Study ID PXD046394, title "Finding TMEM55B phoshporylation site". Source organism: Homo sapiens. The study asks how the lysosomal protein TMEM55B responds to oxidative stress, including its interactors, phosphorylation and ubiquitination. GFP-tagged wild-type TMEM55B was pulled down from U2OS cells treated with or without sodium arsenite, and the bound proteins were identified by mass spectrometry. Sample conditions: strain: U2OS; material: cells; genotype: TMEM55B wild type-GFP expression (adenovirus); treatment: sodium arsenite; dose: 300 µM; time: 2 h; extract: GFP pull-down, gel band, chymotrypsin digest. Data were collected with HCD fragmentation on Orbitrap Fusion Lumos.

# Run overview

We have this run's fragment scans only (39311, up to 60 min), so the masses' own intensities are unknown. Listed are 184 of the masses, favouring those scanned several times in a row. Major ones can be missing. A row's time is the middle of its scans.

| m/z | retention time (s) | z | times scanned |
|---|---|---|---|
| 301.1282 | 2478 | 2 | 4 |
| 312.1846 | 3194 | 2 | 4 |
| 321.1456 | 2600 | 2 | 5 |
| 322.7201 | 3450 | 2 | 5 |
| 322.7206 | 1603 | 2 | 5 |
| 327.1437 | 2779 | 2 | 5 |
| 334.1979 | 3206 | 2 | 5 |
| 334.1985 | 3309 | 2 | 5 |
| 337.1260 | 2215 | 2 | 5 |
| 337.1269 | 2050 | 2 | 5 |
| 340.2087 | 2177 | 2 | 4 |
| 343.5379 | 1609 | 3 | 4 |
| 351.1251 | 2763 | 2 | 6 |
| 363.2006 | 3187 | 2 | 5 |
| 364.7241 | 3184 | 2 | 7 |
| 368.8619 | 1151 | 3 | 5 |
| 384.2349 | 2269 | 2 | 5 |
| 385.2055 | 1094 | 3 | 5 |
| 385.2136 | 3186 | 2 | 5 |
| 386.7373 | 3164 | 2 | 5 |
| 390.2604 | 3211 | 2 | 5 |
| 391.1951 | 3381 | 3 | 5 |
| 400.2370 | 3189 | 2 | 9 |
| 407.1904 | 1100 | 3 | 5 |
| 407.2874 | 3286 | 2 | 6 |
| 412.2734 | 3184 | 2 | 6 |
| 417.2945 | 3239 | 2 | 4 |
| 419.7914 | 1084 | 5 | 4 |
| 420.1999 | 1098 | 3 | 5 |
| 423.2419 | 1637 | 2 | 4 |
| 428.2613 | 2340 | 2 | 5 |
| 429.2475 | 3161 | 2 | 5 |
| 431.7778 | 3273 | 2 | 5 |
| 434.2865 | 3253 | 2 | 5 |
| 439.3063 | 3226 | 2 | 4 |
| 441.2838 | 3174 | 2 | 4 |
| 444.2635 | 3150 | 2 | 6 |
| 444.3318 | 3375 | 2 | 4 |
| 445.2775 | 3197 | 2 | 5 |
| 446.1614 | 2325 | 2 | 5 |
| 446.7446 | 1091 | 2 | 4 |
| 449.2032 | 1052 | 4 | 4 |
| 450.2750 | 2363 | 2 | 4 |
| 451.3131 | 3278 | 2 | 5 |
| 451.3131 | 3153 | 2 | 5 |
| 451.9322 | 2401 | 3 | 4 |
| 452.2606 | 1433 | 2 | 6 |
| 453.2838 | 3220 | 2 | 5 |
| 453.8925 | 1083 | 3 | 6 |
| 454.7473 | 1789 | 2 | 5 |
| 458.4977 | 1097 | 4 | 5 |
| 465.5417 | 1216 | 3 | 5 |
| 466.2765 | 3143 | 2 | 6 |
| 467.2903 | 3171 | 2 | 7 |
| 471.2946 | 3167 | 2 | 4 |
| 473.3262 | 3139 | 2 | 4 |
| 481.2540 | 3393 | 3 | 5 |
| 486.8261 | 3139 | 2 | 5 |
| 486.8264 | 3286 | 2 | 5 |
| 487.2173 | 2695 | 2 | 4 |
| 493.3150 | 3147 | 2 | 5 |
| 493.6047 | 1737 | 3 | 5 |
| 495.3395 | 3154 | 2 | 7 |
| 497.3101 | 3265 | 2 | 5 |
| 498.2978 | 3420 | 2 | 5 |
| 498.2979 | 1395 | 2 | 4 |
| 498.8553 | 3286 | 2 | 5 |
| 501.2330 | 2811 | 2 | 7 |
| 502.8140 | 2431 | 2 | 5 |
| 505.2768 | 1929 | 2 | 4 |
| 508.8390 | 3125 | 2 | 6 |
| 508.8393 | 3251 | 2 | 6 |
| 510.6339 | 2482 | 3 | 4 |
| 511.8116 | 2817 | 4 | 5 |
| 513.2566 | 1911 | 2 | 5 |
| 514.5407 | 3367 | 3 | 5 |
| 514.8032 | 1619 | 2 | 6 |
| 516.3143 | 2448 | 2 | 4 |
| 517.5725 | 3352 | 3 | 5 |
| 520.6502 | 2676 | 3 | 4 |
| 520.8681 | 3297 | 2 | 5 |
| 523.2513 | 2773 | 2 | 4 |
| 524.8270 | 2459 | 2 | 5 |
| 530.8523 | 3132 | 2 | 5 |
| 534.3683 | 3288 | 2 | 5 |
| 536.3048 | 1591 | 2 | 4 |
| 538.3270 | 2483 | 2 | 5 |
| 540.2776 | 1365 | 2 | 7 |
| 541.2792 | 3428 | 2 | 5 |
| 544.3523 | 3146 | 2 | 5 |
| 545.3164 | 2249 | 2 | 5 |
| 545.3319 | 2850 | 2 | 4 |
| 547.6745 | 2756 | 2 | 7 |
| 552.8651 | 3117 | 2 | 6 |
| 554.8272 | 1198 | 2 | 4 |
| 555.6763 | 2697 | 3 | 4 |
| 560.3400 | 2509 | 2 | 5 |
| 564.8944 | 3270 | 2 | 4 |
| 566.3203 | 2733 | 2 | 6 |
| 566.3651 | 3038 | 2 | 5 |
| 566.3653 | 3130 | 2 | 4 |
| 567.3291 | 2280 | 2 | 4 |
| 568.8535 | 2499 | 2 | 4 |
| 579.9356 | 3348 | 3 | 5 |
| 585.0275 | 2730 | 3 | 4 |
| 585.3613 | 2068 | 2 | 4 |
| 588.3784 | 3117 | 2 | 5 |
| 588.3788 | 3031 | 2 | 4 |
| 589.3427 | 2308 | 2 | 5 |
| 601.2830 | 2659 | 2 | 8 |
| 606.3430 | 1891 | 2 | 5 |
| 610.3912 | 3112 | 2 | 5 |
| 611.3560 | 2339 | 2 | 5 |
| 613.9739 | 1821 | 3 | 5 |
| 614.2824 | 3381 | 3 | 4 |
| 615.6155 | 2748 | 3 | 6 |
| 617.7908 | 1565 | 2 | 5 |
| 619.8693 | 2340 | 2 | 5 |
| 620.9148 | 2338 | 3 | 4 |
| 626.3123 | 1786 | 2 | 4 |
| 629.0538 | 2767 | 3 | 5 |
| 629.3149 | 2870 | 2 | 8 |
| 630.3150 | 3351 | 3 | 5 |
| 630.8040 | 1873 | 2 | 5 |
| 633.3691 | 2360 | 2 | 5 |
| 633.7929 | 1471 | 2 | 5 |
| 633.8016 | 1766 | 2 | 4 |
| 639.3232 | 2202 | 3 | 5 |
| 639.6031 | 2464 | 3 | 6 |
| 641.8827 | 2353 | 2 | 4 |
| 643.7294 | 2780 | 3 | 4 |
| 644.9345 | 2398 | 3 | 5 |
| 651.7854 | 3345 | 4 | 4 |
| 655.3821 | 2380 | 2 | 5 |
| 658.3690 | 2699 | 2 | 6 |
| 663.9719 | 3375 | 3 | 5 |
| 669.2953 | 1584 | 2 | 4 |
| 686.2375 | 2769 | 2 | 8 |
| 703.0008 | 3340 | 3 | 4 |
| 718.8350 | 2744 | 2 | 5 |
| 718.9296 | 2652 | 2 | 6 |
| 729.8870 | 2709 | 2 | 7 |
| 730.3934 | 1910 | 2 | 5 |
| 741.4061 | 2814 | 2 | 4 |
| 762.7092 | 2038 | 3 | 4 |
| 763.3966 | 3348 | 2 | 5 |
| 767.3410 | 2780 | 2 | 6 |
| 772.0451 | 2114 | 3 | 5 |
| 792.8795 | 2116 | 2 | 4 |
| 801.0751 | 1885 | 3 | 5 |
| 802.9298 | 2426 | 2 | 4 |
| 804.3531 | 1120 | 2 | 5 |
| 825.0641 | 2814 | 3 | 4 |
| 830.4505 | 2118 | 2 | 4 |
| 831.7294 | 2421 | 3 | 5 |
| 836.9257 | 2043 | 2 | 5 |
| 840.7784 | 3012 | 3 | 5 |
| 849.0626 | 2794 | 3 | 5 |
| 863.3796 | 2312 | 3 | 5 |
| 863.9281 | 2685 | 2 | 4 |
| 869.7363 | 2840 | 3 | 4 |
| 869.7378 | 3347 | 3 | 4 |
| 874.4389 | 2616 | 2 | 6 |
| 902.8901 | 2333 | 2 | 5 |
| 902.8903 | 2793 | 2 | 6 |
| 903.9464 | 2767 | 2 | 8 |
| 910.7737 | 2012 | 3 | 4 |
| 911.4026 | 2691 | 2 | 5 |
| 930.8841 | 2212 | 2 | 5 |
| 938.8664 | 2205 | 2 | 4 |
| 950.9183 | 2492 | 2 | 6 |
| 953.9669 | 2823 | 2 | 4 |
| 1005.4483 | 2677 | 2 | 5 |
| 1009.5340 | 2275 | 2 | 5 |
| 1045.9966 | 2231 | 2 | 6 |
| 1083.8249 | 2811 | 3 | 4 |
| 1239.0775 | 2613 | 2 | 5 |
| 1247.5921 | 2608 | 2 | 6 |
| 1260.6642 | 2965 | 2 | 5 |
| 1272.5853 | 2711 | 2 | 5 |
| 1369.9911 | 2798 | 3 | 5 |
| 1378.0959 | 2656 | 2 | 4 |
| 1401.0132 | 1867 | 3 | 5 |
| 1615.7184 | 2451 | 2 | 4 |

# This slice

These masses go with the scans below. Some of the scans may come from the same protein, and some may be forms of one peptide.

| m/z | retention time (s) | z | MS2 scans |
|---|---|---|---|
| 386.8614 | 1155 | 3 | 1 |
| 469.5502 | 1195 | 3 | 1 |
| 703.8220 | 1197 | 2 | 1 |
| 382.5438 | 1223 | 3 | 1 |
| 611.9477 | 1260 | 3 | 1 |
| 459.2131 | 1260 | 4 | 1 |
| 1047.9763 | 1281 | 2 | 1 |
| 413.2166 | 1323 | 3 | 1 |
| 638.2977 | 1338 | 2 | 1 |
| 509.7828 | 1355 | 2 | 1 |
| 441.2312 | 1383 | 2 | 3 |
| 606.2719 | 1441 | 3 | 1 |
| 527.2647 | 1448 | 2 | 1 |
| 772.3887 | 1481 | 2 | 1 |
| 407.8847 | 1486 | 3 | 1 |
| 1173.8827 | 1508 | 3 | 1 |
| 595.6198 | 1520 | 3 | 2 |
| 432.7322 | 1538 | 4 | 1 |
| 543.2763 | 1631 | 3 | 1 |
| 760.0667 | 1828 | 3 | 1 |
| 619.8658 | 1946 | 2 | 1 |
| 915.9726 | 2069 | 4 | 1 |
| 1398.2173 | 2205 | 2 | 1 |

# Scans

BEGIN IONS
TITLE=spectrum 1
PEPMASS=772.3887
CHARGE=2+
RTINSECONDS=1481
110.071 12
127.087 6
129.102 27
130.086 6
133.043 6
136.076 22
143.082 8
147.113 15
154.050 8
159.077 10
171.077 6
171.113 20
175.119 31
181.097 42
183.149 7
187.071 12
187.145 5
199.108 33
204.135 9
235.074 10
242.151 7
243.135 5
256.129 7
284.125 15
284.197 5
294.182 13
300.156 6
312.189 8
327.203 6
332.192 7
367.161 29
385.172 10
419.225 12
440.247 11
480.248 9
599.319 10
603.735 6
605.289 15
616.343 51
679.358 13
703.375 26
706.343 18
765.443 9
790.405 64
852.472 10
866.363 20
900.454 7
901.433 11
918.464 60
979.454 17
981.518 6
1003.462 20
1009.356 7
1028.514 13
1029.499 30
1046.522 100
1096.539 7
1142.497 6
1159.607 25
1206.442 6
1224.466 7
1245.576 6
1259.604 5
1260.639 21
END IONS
Marked peaks:
ion	m/z
y1	175.119
y6	616.343
y7	703.375
y8	790.405
y9	918.464
y10	1046.522
y11	1159.607
y13++	679.358
b2	187.071
b3	284.125
b4	385.172
y6-NH3	599.319
y9-H2O	900.454
y9-NH3	901.433
y10-H2O	1028.514
y10-NH3	1029.499
b4-H2O	367.161
b5-H2O	480.248
a2	159.077
a3	256.129
internal PT-CO	171.113
internal PT-H2O	181.097
internal PT	199.108
internal IQ	242.151
internal PTIQ	440.247
Leading candidate: DAPTIQQSSPGSSLR [confident]
Protein: Sialidase-3 (NEU3, Q9UQ49)

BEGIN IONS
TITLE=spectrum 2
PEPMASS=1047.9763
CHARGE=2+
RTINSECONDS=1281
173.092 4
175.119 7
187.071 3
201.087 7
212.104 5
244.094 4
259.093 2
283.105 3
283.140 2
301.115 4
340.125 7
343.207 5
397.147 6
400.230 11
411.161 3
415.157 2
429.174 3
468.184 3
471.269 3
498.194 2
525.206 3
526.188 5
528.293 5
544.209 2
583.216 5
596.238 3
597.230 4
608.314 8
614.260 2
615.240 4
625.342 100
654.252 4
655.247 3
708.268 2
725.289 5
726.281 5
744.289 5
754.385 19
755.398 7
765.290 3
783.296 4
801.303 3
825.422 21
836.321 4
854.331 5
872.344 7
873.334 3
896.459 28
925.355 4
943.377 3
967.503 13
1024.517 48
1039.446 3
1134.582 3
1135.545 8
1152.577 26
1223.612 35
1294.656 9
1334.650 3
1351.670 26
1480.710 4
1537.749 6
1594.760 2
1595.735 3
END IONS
Marked peaks:
ion	m/z
y1	175.119
y3	343.207
y4	400.230
y5	471.269
y6	528.293
y7	625.342
y8	754.385
y9	825.422
y10	896.459
y11	967.503
y12	1024.517
y13	1152.577
y14	1223.612
y15	1294.656
y16	1351.670
y17	1480.710
y18	1537.749
y19	1594.760
b2	201.087
b8	615.240
b9	744.289
b10	801.303
b11	872.344
b12	943.377
y7-NH3	608.314
y13-H2O	1134.582
y13-NH3	1135.545
y16-NH3	1334.650
b8-H2O	597.230
b9-H2O	726.281
b10-H2O	783.296
b11-H2O	854.331
b12-H2O	925.355
a2	173.092
internal EG	187.071
internal EGG	244.094
internal EE	259.093
internal PGAG	283.140
internal EGGG	301.115
Leading candidate: AEEGGGGGEGAAQGAAAEPGAGPAR [confident]
Protein: TBC1 domain family member 2B (TBC1D2B, Q9UPU7)

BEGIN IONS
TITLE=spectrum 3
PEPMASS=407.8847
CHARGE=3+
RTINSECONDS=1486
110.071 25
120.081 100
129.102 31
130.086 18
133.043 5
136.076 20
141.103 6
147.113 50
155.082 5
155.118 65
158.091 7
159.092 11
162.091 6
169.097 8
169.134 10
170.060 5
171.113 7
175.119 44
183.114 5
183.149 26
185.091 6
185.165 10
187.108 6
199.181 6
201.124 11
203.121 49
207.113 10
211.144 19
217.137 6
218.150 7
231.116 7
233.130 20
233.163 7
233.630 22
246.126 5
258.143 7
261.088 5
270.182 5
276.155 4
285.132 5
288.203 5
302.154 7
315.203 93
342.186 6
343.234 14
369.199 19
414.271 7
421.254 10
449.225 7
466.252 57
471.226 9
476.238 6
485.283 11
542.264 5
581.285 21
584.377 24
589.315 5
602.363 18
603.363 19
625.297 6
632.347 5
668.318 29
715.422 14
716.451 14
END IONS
Marked peaks:
ion	m/z
y1	175.119
y3	369.199
y4	466.252
y4++	233.630
b2	211.144
b3	342.186
b4	471.226
b5	542.264
y1-NH3	158.091
y4-NH3	449.225
b6-H2O	625.297
a2	183.149
imm(H)	110.071
Leading candidate: PLMEATLPGHR [confident]
Protein: Sialidase-3 (NEU3, Q9UQ49)

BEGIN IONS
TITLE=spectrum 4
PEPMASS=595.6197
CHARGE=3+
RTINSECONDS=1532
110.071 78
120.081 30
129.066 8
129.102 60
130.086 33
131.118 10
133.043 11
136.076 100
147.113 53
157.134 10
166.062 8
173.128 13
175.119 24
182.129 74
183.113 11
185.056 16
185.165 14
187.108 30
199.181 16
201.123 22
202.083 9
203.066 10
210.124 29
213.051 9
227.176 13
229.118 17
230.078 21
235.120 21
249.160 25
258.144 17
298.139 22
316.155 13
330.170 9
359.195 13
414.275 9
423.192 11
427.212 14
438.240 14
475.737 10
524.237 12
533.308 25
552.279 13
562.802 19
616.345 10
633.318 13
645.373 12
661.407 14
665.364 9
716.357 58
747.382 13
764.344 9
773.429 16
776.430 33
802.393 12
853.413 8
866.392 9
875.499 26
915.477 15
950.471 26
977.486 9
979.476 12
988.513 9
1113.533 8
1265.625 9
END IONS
Marked peaks:
ion	m/z
y1	147.113
y7	716.357
y8	853.413
y8++	427.212
y9	950.471
y9++	475.737
y10	1113.533
b2	230.078
y1-H2O	129.102
y1-NH3	130.086
y2-H2O	258.144
b2-NH3	213.051
a2	202.083
imm(H)	110.071
imm(Y)	136.076
Leading candidate: DNTDLIYPHPNASAEK [probable]
Protein: TBC1 domain family member 2B (TBC1D2B, Q9UPU7)

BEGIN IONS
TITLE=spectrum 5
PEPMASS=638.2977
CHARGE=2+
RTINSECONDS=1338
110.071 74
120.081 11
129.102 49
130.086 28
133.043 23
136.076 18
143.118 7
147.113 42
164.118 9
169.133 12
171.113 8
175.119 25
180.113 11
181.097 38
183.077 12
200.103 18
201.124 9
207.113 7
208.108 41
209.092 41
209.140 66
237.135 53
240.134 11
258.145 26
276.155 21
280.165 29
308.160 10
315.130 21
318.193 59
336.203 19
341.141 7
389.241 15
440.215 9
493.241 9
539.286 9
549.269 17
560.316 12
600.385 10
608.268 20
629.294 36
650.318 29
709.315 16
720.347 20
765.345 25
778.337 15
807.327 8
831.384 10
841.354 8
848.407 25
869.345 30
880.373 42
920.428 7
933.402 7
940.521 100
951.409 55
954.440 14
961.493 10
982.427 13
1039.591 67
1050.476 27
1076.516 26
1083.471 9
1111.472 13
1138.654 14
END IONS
Marked peaks:
ion	m/z
y1	147.113
y2	276.155
y3	389.241
y4	549.269
y5	650.318
y6	765.345
y7	880.373
y8	951.409
y9	1050.476
y1-H2O	129.102
y1-NH3	130.086
y2-H2O	258.145
y8-H2O	933.402
b2-H2O	208.108
b2-NH3	209.092
b3-NH3	308.160
b5-H2O	493.241
b6-H2O	608.268
b7-H2O	709.315
b8-H2O	869.345
b9-H2O	982.427
b10-H2O	1111.472
prec-H2O++	629.294
imm(C(cam))	133.043
Leading candidate: QPVADDTC(cam)LEK [confident]
Protein: Integrator complex assembly factor BRAT1 (BRAT1, Q6PJG6)

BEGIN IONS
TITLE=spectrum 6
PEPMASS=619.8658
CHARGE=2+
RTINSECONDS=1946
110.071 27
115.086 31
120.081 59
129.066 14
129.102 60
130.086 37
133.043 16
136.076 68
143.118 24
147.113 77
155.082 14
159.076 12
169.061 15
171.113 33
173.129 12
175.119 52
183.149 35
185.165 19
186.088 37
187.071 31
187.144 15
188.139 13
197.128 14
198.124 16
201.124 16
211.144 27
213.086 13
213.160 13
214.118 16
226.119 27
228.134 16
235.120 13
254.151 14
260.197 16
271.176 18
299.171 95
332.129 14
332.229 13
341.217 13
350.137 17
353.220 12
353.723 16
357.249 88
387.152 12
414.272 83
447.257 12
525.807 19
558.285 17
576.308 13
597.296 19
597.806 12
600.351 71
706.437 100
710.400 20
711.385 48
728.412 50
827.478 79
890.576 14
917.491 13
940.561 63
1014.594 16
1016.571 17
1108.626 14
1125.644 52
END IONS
Marked peaks:
ion	m/z
y1	147.113
y2	260.197
y3	357.249
y4	414.272
y5	600.351
y6	728.412
y7	827.478
y8	940.561
y10	1125.644
b2	171.113
b3	299.171
y1-H2O	129.102
y1-NH3	130.086
y6-NH3	711.385
y10-NH3	1108.626
a2	143.118
a3	271.176
internal GP	155.082
internal PL-CO	183.149
internal LV-CO	185.165
internal GQ	186.088
internal PL	211.144
internal LV	213.160
internal VQ	228.134
internal QLV	341.217
Leading candidate: IGQLVQWGPLK [confident]
Protein: Sialidase-3 (NEU3, Q9UQ49)

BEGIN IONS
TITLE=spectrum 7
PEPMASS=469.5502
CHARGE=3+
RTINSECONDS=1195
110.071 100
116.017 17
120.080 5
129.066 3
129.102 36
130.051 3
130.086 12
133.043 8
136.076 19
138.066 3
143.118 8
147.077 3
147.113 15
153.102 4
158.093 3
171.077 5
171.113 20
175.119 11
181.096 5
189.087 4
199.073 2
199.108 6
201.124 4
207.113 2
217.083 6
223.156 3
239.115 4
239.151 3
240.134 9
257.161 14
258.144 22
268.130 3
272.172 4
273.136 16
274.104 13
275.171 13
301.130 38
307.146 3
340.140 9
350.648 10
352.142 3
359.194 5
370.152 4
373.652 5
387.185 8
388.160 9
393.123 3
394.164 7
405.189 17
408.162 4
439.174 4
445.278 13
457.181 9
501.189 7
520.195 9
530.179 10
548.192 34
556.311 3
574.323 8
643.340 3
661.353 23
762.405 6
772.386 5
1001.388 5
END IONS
Marked peaks:
ion	m/z
y1	147.113
y2	275.171
y4	445.278
y5	574.323
y6	661.353
y7	762.405
b2	301.130
b3	388.160
b4	548.192
b6++	373.652
y1-H2O	129.102
y1-NH3	130.086
y2-H2O	257.161
y2-NH3	258.144
y5-H2O	556.311
y6-H2O	643.340
b3-H2O	370.152
b4-H2O	530.179
b7-H2O++	408.162
b9-H2O	1001.388
b9-H2O++	501.189
a2	273.136
a4	520.195
internal GI-CO	143.118
internal TS-H2O	171.077
internal GI	171.113
internal PT-H2O	181.096
internal TS	189.087
internal SE-H2O	199.073
internal PT	199.108
internal SE	217.083
internal SEG	274.104
internal SEGI	387.185
imm(H)	110.071
imm(C(cam))	133.043
imm(Y)	136.076
Leading candidate: HYSC(cam)PTSEGIQK [confident]
Protein: TBC1 domain family member 2B (TBC1D2B, Q9UPU7)

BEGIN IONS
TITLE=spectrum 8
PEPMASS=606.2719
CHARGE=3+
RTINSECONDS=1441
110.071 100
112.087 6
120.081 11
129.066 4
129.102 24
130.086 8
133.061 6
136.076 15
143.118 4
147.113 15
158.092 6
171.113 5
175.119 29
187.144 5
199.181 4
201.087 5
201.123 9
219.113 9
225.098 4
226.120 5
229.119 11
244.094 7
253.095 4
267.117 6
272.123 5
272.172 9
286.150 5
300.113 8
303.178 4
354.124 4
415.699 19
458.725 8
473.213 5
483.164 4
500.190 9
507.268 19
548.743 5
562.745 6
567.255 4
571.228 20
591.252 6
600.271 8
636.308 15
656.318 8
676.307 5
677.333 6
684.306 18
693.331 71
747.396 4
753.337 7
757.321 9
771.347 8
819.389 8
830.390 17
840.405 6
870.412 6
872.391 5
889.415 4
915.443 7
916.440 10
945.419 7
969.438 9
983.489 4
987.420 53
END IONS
Marked peaks:
ion	m/z
y1	175.119
y2	303.178
y4	507.268
y5	636.308
y6	693.331
y7	830.390
y7++	415.699
y8	945.419
y8++	473.213
y10++	567.255
b2	300.113
b4	500.190
b5	571.228
b6	684.306
b7	771.347
b8	872.391
b9	987.420
b10++	562.745
b11++	591.252
y1-NH3	158.092
y2-NH3	286.150
y6-NH3	676.307
b3-NH3	354.124
b4-NH3	483.164
b7-H2O	753.337
a6	656.318
prec-H2O+++	600.271
internal AE	201.087
internal LS	201.123
internal DH-CO	225.098
internal GEG	244.094
internal DH	253.095
internal AEA	272.123
imm(H)	110.071
imm(R-NH3)	112.087
imm(F)	120.081
Leading candidate: C(pyrocam)RAEALSTDHGEGFQR [likely]
Protein: Sialidase-3 (NEU3, Q9UQ49), if the peptide is right

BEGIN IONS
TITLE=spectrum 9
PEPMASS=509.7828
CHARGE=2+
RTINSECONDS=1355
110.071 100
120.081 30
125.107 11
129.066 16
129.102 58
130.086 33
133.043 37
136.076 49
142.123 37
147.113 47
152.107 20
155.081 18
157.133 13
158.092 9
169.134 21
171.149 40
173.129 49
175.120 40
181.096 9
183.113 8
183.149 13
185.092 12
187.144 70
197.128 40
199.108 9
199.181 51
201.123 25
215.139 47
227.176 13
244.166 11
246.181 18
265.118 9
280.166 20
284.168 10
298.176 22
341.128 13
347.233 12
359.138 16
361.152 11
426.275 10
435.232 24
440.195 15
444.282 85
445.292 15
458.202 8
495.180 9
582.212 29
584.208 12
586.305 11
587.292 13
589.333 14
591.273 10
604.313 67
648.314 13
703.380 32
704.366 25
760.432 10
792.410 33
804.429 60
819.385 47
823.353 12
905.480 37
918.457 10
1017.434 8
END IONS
Marked peaks:
ion	m/z
y1	147.113
y2	246.181
y3	347.233
y4	444.282
y5	604.313
y6	703.380
y7	804.429
y8	905.480
b2	215.139
y1-H2O	129.102
y1-NH3	130.086
y4-H2O	426.275
y5-H2O	586.305
y5-NH3	587.292
b2-H2O	197.128
b3-H2O	298.176
a2	187.144
internal C(cam)PT-H2O	341.128
internal C(cam)PT	359.138
internal TVC(cam)	361.152
imm(C(cam))	133.043
Leading candidate: LTTVC(cam)PTVK [confident]
Protein: Tyrosine-protein kinase Yes (YES1, P07947)

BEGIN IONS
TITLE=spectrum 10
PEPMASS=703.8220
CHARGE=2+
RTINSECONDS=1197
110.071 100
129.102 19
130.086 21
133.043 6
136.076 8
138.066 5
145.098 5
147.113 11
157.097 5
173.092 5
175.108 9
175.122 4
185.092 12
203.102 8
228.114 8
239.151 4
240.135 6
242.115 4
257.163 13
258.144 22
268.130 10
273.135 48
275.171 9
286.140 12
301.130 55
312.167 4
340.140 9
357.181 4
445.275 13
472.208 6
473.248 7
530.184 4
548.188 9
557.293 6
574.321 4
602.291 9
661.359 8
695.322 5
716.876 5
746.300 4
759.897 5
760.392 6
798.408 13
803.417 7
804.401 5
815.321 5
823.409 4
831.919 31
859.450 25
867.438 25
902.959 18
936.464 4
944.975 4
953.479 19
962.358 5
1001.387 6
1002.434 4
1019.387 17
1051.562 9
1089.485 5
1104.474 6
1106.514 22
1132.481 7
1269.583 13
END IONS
The same neutral mass as scan 7, at another charge and at about the same time. Shared peaks include that scan's b2, b4, y1, y2, y4, y5 and y6.
Marked peaks:
ion	m/z
y1	147.113
y2	275.171
y4	445.275
y5	574.321
y6	661.359
y8	859.450
y10	1106.514
y11	1269.583
b2	301.130
b4	548.188
b6	746.300
b8	962.358
b9	1019.387
b10	1132.481
y1-H2O	129.102
y1-NH3	130.086
y2-NH3	258.144
y5-NH3	557.293
y10-NH3	1089.485
b4-H2O	530.184
b7-H2O	815.321
b9-H2O	1001.387
a2	273.135
a10	1104.474
prec-NH3++	695.322
internal PTS-H2O	268.130
internal PTS	286.140
imm(H)	110.071
imm(C(cam))	133.043
imm(Y)	136.076
Leading candidate: HYSC(cam)PTSEGIQK [confident]
Protein: TBC1 domain family member 2B (TBC1D2B, Q9UPU7)

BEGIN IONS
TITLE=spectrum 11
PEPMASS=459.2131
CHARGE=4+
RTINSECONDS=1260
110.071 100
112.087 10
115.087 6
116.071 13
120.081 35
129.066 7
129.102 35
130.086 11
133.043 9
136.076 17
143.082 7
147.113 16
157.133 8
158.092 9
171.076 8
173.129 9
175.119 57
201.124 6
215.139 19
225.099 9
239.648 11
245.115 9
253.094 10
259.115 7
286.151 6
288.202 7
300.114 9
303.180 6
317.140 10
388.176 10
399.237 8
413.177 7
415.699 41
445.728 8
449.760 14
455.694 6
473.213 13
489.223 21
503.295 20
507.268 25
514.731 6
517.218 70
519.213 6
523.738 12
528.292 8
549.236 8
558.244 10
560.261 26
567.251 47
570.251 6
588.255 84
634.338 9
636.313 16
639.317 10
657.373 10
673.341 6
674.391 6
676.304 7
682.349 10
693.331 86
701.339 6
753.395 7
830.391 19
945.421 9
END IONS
Marked peaks:
ion	m/z
y1	175.119
y2	303.180
y4	507.268
y5	636.313
y6	693.331
y7	830.391
y7++	415.699
y8	945.421
y8++	473.213
y9++	523.738
y10++	567.251
b2	317.140
b3	388.176
b4	517.218
b4++	259.115
b5	588.255
b6	701.339
y1-NH3	158.092
y2-NH3	286.151
y6-NH3	676.304
y9-H2O++	514.731
y10-H2O++	558.244
b2-NH3	300.114
b5-H2O	570.251
a1	133.043
a4	489.223
a5	560.261
a6	673.341
internal LS-CO	173.129
internal LS	201.124
internal DH-CO	225.099
internal DH	253.094
imm(H)	110.071
imm(R-NH3)	112.087
imm(F)	120.081
Leading candidate: C(cam)RAEALSTDHGEGFQR [confident]
Protein: Sialidase-3 (NEU3, Q9UQ49)

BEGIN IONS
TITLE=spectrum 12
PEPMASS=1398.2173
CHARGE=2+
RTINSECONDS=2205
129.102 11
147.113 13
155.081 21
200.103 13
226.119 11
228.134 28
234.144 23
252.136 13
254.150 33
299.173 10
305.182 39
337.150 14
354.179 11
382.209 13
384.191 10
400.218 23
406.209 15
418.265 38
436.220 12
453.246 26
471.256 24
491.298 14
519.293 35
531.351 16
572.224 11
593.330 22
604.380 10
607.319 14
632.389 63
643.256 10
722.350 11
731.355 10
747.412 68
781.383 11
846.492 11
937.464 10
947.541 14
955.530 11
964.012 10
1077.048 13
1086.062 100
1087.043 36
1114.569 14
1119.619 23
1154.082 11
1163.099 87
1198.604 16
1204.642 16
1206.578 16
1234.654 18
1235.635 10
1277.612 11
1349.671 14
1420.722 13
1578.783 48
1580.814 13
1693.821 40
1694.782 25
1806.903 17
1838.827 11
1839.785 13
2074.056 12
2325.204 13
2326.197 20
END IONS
Marked peaks:
ion	m/z
y1	147.113
y2	234.144
y3	305.182
y4	418.265
y5	531.351
y6	632.389
y7	747.412
y8	846.492
y9	947.541
y11	1119.619
y12	1234.654
y13	1349.671
y14	1420.722
y16	1578.783
y17	1693.821
y18	1806.903
y21	2074.056
y22++	1086.062
y23++	1114.569
y24	2325.204
y24++	1163.099
y25++	1198.604
b4	400.218
b5	471.256
y1-H2O	129.102
y16-NH3++	781.383
y22-H2O++	1077.048
y24-H2O++	1154.082
b2-H2O	155.081
b3-H2O	254.150
b4-H2O	382.209
b5-H2O	453.246
b7-H2O	607.319
internal QA	200.103
internal APG	226.119
internal VQ	228.134
internal PGP	252.136
internal VQA	299.173
internal QAPG	354.179
internal PGPPG	406.209
internal PGPPGL	519.293
internal PPGLLD	593.330
y24 13C	2326.197
Leading candidate: ATVQAPGPPGLLDGTADDATTVDTLLASK [confident]
Protein: Integrator complex assembly factor BRAT1 (BRAT1, Q6PJG6)

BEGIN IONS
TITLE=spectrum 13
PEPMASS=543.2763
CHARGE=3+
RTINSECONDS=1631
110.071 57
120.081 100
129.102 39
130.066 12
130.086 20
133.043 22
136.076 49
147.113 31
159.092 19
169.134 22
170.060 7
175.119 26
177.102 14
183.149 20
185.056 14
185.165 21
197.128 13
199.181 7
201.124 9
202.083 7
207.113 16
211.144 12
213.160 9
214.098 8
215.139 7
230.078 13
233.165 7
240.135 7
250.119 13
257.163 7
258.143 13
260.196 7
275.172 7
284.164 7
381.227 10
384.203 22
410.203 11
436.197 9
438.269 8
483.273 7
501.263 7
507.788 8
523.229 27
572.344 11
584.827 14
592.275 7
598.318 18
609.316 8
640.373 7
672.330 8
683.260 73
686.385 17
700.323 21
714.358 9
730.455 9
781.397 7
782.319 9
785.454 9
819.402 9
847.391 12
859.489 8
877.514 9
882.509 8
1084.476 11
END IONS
Marked peaks:
ion	m/z
y1	147.113
y2	275.172
y6	730.455
y7	877.514
y8++	507.788
y10++	584.827
b2	230.078
y1-H2O	129.102
y1-NH3	130.086
y2-H2O	257.163
y2-NH3	258.143
a2	202.083
imm(H)	110.071
imm(F)	120.081
Leading candidate: DNTEPGHFQTLLQK [confident]
Protein: TBC1 domain family member 2B (TBC1D2B, Q9UPU7)
Looks chimeric with: VFHVGC(cam)FVC(cam)STC(cam)R, 3+, precursor 543.58. Ions: y1 175.119, b3 384.203, y3 436.197, b4 483.273, y4 523.229, y5 683.260, b6 700.323, b7 847.391

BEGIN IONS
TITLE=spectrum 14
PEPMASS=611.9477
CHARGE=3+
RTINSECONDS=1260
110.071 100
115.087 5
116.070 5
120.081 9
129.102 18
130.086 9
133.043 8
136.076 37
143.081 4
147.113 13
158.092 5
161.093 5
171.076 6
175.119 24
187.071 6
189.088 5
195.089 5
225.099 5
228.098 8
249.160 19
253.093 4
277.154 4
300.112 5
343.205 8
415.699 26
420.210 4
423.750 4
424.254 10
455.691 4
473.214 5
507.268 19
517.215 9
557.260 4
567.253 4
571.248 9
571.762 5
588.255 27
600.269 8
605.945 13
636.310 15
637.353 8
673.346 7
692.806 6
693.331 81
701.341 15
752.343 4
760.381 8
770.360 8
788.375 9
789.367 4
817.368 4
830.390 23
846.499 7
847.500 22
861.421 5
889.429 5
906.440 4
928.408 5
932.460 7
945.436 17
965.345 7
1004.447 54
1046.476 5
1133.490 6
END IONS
The same neutral mass as scan 11, at another charge and at about the same time. Recurring here: scan 11's y1, y4, y5, y6, y7, y7++, y8++ and y10++.
Marked peaks:
ion	m/z
y1	175.119
y4	507.268
y5	636.310
y6	693.331
y7	830.390
y7++	415.699
y8++	473.214
y9	1046.476
y10	1133.490
y10++	567.253
b4	517.215
b5	588.255
b6	701.341
b7	788.375
b8	889.429
b9	1004.447
b13++	692.806
y1-NH3	158.092
b2-NH3	300.112
b7-H2O	770.360
a1	133.043
a6	673.346
a7	760.381
a8	861.421
prec-H2O+++	605.945
internal ST-CO	161.093
internal ST-H2O	171.076
internal GE	187.071
internal ST	189.088
internal HG	195.089
internal DH-CO	225.099
internal DH	253.093
imm(H)	110.071
imm(F)	120.081
Leading candidate: C(cam)RAEALSTDHGEGFQR [confident]
Protein: Sialidase-3 (NEU3, Q9UQ49)

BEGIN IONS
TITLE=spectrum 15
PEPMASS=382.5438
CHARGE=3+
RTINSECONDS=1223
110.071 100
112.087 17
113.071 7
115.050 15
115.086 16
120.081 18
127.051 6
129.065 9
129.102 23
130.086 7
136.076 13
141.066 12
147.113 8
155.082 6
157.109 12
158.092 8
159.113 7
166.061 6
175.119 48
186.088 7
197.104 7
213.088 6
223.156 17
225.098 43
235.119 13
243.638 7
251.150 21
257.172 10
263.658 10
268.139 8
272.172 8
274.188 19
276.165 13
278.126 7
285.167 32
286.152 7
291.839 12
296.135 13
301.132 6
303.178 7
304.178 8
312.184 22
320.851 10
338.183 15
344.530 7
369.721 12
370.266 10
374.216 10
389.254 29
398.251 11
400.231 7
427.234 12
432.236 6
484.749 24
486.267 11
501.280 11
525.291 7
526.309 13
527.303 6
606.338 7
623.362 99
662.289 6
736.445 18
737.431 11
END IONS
Marked peaks:
ion	m/z
y1	175.119
y2	276.165
y3	389.254
y4	526.309
y4++	263.658
y5	623.362
y5++	312.184
y6	736.445
y8+++	320.851
y9+++	344.530
b2	115.050
b3	186.088
y1-H2O	157.109
y5-NH3	606.338
y5-H2O++	303.178
a3	158.092
internal GA	129.065
internal SH-CO	197.104
internal HL-CO	223.156
internal SH	225.098
internal PH	235.119
internal HL	251.150
internal ASH-H2O	278.126
internal ASH	296.135
internal SHL	338.183
imm(H)	110.071
imm(R-NH3)	112.087
Leading candidate: GGASHLPHLTR [confident]
Protein: Phosphatidylinositol 3,4,5-trisphosphate 5-phosphatase 2 (INPPL1, O15357)

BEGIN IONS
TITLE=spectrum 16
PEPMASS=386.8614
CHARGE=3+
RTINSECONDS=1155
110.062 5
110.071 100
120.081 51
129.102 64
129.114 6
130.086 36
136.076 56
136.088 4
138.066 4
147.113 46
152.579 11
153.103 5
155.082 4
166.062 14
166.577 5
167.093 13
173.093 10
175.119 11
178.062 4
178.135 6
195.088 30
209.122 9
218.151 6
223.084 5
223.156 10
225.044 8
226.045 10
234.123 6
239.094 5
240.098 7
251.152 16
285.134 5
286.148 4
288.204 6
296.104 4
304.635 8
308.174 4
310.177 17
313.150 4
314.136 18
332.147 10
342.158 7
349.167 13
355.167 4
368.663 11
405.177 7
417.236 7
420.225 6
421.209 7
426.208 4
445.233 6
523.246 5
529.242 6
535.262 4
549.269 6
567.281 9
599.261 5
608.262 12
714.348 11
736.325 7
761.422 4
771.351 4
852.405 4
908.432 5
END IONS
Marked peaks:
ion	m/z
y1	147.113
y2	310.177
y4	567.281
y5	714.348
y6++	426.208
y7	908.432
y8++	523.246
b2	251.152
b3	308.174
b4	445.233
y1-H2O	129.102
y1-NH3	130.086
y3-H2O	420.225
y3-NH3	421.209
y4-H2O	549.269
y5-NH3++	349.167
a2	223.156
a4	417.236
internal HG-CO	167.093
internal HG	195.088
internal HF	285.134
internal HGH	332.147
internal GHF	342.158
internal FEQ	405.177
imm(H)	110.071
imm(F)	120.081
imm(Y)	136.076
Leading candidate: LHGHFEQYK [confident]
Protein: TBC1 domain family member 2B (TBC1D2B, Q9UPU7)

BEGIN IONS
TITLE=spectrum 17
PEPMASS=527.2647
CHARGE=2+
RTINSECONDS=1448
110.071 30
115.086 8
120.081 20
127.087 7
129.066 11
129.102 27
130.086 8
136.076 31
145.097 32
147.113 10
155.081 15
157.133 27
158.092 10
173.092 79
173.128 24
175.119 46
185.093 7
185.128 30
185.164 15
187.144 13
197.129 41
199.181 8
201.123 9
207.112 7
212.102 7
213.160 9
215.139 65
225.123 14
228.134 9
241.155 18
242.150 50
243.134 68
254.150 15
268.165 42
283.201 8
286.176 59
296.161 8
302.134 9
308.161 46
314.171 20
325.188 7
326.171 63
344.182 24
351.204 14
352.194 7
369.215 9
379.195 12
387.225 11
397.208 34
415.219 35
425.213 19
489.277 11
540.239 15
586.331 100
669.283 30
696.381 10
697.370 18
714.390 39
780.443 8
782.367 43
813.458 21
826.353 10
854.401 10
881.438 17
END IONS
Marked peaks:
ion	m/z
y1	175.119
y3	425.213
y4	540.239
y5	669.283
y6	782.367
y7	881.438
b2	173.092
y1-NH3	158.092
b2-H2O	155.081
b3-H2O	254.150
a2	145.097
imm(Y)	136.076
Leading candidate: ATVLEDSYR [confident]
Protein: E3 ubiquitin-protein ligase NEDD4 (NEDD4, P46934)

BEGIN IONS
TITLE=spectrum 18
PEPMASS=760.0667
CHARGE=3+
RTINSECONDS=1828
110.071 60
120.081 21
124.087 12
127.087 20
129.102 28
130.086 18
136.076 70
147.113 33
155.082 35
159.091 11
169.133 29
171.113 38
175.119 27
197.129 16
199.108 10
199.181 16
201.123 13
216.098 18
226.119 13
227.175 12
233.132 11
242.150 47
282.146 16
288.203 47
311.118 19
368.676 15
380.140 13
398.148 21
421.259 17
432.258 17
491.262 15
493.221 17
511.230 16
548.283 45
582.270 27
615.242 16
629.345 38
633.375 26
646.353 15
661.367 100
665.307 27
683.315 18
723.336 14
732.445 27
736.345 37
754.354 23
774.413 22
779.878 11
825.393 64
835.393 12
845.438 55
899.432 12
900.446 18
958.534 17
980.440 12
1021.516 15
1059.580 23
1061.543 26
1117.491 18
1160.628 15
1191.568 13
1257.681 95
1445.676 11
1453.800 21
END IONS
Marked peaks:
ion	m/z
y1	147.113
y3	432.258
y5	646.353
y6	774.413
y8	958.534
y9	1059.580
y10	1160.628
y11	1257.681
y11++	629.345
y13	1453.800
b2	311.118
b3	398.148
b4	511.230
b5	582.270
b6	683.315
b7	754.354
b8	825.393
b10	1021.516
y1-H2O	129.102
y1-NH3	130.086
b3-H2O	380.140
b4-H2O	493.221
b6-H2O	665.307
b7-H2O	736.345
b7-H2O++	368.676
internal PV-CO	169.133
internal PT-CO	171.113
internal PV	197.129
internal PT	199.108
internal SL	201.123
imm(H)	110.071
Leading candidate: (ac)-MHSLATAAPVPTTLAQVDREK [confident]
Protein: CCR4-NOT transcription complex subunit 9 (CNOT9, Q92600)

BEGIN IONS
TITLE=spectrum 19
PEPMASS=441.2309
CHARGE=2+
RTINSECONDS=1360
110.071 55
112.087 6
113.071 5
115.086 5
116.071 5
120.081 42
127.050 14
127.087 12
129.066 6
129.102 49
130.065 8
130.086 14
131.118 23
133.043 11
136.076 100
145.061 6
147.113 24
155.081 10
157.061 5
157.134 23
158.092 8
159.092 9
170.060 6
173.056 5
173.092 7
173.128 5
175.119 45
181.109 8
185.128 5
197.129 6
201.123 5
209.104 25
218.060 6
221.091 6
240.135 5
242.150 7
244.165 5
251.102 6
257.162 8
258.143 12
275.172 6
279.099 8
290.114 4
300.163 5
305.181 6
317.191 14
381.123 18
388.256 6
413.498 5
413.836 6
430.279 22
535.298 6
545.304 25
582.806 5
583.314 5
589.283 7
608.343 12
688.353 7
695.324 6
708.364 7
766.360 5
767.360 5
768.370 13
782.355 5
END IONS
Marked peaks:
ion	m/z
y1	147.113
y2	275.172
y3	388.256
y5	608.343
y6	768.370
y1-H2O	129.102
y1-NH3	130.086
y2-H2O	257.162
y2-NH3	258.143
b5-H2O	589.283
internal C(cam)GY	381.123
imm(C(cam))	133.043
imm(Y)	136.076
Leading candidate: LC(cam)GYLQK [confident]
Protein: TBC1 domain family member 2B (TBC1D2B, Q9UPU7)

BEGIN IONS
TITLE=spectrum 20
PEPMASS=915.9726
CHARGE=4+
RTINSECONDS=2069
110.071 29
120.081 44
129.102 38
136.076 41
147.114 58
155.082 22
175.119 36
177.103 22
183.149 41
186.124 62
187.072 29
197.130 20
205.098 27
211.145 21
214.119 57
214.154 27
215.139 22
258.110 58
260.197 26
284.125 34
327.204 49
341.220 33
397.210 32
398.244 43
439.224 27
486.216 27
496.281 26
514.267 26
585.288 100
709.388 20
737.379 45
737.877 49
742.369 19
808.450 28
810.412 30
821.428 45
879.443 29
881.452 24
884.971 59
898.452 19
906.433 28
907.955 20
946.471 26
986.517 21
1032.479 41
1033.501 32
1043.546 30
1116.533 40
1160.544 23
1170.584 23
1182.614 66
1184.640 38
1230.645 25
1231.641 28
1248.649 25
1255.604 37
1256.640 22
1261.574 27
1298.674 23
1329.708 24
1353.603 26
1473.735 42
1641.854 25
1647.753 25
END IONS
Marked peaks:
ion	m/z
y1	147.114
y2	260.197
y10	1182.614
y13	1473.735
y13++	737.379
y15	1641.854
y15++	821.428
y22++	1170.584
b2	214.119
b3	327.204
b4	398.244
y1-H2O	129.102
b7-H2O	709.388
b8-H2O	808.450
b25-NH3++	1231.641
a2	186.124
internal PGE	284.125
internal PGEL	397.210
internal PGELV	496.281
imm(H)	110.071
imm(F)	120.081
imm(Y)	136.076
y13++ 13C	737.877
Leading candidate: NVLAVETVPGELVGEQAANQPAPGHPNSINFYSLK [probable]
Protein: TBC1 domain family member 2B (TBC1D2B, Q9UPU7)

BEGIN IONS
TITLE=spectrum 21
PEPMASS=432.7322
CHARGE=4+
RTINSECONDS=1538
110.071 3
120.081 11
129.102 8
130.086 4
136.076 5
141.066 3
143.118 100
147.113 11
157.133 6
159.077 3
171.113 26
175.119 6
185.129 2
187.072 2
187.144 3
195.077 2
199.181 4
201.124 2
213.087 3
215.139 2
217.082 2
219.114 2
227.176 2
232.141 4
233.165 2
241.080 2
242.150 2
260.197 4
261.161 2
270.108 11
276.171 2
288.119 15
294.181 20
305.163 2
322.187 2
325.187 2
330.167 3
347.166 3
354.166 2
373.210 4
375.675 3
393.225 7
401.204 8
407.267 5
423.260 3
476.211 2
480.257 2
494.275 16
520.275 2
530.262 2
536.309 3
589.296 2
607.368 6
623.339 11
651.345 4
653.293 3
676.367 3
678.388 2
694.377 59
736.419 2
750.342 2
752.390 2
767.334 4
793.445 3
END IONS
Marked peaks:
ion	m/z
y1	147.113
y2	260.197
y3	423.260
b2	217.082
b3	330.167
b4	401.204
y1-H2O	129.102
y1-NH3	130.086
a4	373.210
imm(F)	120.081
imm(Y)	136.076
Leading candidate: SELALSALGGC(cam)VFYLK [probable]
Protein: DNA mismatch repair protein Msh6 (MSH6, P52701)
Looks chimeric with: AVASEIFK, 2+, precursor 432.74. Ions: b2 171.113, b3 242.150, y2 294.181, y3 407.267, y4 536.309, y5 623.339, y6 694.377, y7 793.445

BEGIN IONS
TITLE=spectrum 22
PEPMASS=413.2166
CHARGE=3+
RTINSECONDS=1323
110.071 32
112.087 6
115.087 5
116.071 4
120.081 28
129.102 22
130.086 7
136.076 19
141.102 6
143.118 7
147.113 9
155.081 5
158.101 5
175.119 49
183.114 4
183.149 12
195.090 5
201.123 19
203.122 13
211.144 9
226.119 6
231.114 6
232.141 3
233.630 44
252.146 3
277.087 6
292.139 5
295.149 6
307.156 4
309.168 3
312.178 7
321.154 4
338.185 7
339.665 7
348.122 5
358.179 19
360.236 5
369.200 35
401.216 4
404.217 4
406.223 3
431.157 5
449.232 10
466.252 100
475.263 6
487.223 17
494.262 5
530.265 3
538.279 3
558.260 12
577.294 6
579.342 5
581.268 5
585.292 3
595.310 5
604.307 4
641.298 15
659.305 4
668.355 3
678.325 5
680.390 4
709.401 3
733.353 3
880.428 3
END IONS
Relative to scan 3, this peptide measures about 16.00 Da heavier. Recurring here: that scan's b2, y1, y3, y4 and y4++. Shifted by that mass: scan 3's b3 to 358.179, b4 to 487.223, b5 to 558.260.
Marked peaks:
ion	m/z
y1	175.119
y2	312.178
y3	369.200
y4	466.252
y4++	233.630
y5	579.342
y6	680.390
b2	211.144
b3	358.179
b4	487.223
b5	558.260
b6	659.305
y2-NH3	295.149
b5-CH4SO	494.262
b6-CH4SO	595.310
b6-H2O	641.298
a2	183.149
a5	530.265
internal PG	155.081
internal GH	195.090
internal M(ox)E	277.087
internal PGH	292.139
internal M(ox)EA	348.122
imm(H)	110.071
imm(R-NH3)	112.087
Leading candidate: PLM(ox)EATLPGHR [confident]
Protein: Sialidase-3 (NEU3, Q9UQ49)

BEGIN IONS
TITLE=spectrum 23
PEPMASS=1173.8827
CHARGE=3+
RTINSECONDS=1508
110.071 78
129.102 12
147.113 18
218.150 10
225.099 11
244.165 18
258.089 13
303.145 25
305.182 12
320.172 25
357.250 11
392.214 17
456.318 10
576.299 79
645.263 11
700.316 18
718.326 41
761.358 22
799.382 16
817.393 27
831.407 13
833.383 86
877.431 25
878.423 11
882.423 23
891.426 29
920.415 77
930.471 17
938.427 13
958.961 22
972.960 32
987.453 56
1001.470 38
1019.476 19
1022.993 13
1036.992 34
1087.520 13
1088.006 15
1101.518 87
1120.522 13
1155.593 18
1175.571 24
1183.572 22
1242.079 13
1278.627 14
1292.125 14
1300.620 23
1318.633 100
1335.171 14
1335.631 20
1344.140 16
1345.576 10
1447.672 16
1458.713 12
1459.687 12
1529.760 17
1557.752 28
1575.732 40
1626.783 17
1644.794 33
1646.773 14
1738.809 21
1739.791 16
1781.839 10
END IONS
Marked peaks:
ion	m/z
y1	147.113
y2	218.150
y3	305.182
y4	392.214
y6	576.299
y8	833.383
y9	920.415
y10	1019.476
y11	1120.522
y13	1318.633
y14	1447.672
y16	1575.732
y17	1738.809
y18++	938.427
b2	320.172
b6	761.358
b8	987.453
b10	1183.572
b14	1557.752
b15	1644.794
b16	1781.839
b16++	891.426
b17++	972.960
b18++	1001.470
b19++	1036.992
b20++	1101.518
b24++	1300.620
b25++	1344.140
y1-H2O	129.102
y7-H2O	718.326
b2-NH3	303.145
b15-H2O	1626.783
b16-H2O++	882.423
b23-H2O++	1242.079
b25-NH3++	1335.631
a14	1529.760
internal SH	225.099
internal PC(cam)	258.089
imm(H)	110.071
Leading candidate: YRPENTPEPVSTSVSHYGAEPTTVSPC(cam)PSSSAK [confident]
Protein: Tyrosine-protein kinase Yes (YES1, P07947)

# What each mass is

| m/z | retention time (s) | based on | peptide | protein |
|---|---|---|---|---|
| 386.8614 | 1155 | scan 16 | LHGHFEQYK | TBC1D2B |
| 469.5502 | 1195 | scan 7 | HYSC(cam)PTSEGIQK | TBC1D2B |
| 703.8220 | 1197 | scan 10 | HYSC(cam)PTSEGIQK | TBC1D2B |
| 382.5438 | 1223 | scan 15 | GGASHLPHLTR | INPPL1 |
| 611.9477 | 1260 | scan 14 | C(cam)RAEALSTDHGEGFQR | NEU3 |
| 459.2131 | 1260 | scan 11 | C(cam)RAEALSTDHGEGFQR | NEU3 |
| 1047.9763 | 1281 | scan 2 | AEEGGGGGEGAAQGAAAEPGAGPAR | TBC1D2B |
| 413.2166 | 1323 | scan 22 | PLM(ox)EATLPGHR | NEU3 |
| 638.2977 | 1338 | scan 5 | QPVADDTC(cam)LEK | BRAT1 |
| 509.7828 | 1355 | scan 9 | LTTVC(cam)PTVK | YES1 |
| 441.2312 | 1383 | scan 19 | LC(cam)GYLQK | TBC1D2B |
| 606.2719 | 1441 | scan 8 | C(pyrocam)RAEALSTDHGEGFQR (uncertain) | NEU3, if the peptide is right |
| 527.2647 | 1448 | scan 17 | ATVLEDSYR | NEDD4 |
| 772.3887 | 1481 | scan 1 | DAPTIQQSSPGSSLR | NEU3 |
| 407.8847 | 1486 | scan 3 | PLMEATLPGHR | NEU3 |
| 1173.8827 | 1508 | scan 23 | YRPENTPEPVSTSVSHYGAEPTTVSPC(cam)PSSSAK | YES1 |
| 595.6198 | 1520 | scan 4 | DNTDLIYPHPNASAEK | TBC1D2B |
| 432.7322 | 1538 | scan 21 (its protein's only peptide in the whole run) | SELALSALGGC(cam)VFYLK | MSH6 (rests on one peptide) |
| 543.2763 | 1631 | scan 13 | DNTEPGHFQTLLQK | TBC1D2B |
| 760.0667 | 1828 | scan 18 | (ac)-MHSLATAAPVPTTLAQVDREK | CNOT9 |
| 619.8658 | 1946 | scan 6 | IGQLVQWGPLK | NEU3 |
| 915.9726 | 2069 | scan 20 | NVLAVETVPGELVGEQAANQPAPGHPNSINFYSLK | TBC1D2B |
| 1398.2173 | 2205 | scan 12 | ATVQAPGPPGLLDGTADDATTVDTLLASK | BRAT1 |

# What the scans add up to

- Scans 1, 3, 6, 11, 14 and 22: 4 peptides of Sialidase-3 (NEU3, Q9UQ49). These scans cover residues 64-85, 250-265 and 302-316 of its 428 residues. Scan 8 may belong here too.
- Scans 2, 4, 7, 10, 13, 16, 19 and 20: 7 peptides of TBC1 domain family member 2B (TBC1D2B, Q9UPU7). These scans cover residues 8-32, 37-43, 169-184, 187-221, 685-698, 723-734 and 813-821 of its 963 residues.
- Scans 5 and 12: 2 peptides of Integrator complex assembly factor BRAT1 (BRAT1, Q6PJG6). These scans cover residues 21-31 and 330-358 of its 821 residues.
- Scans 9 and 23: 2 peptides of Tyrosine-protein kinase Yes (YES1, P07947). These scans cover residues 16-48 and 251-259 of its 543 residues.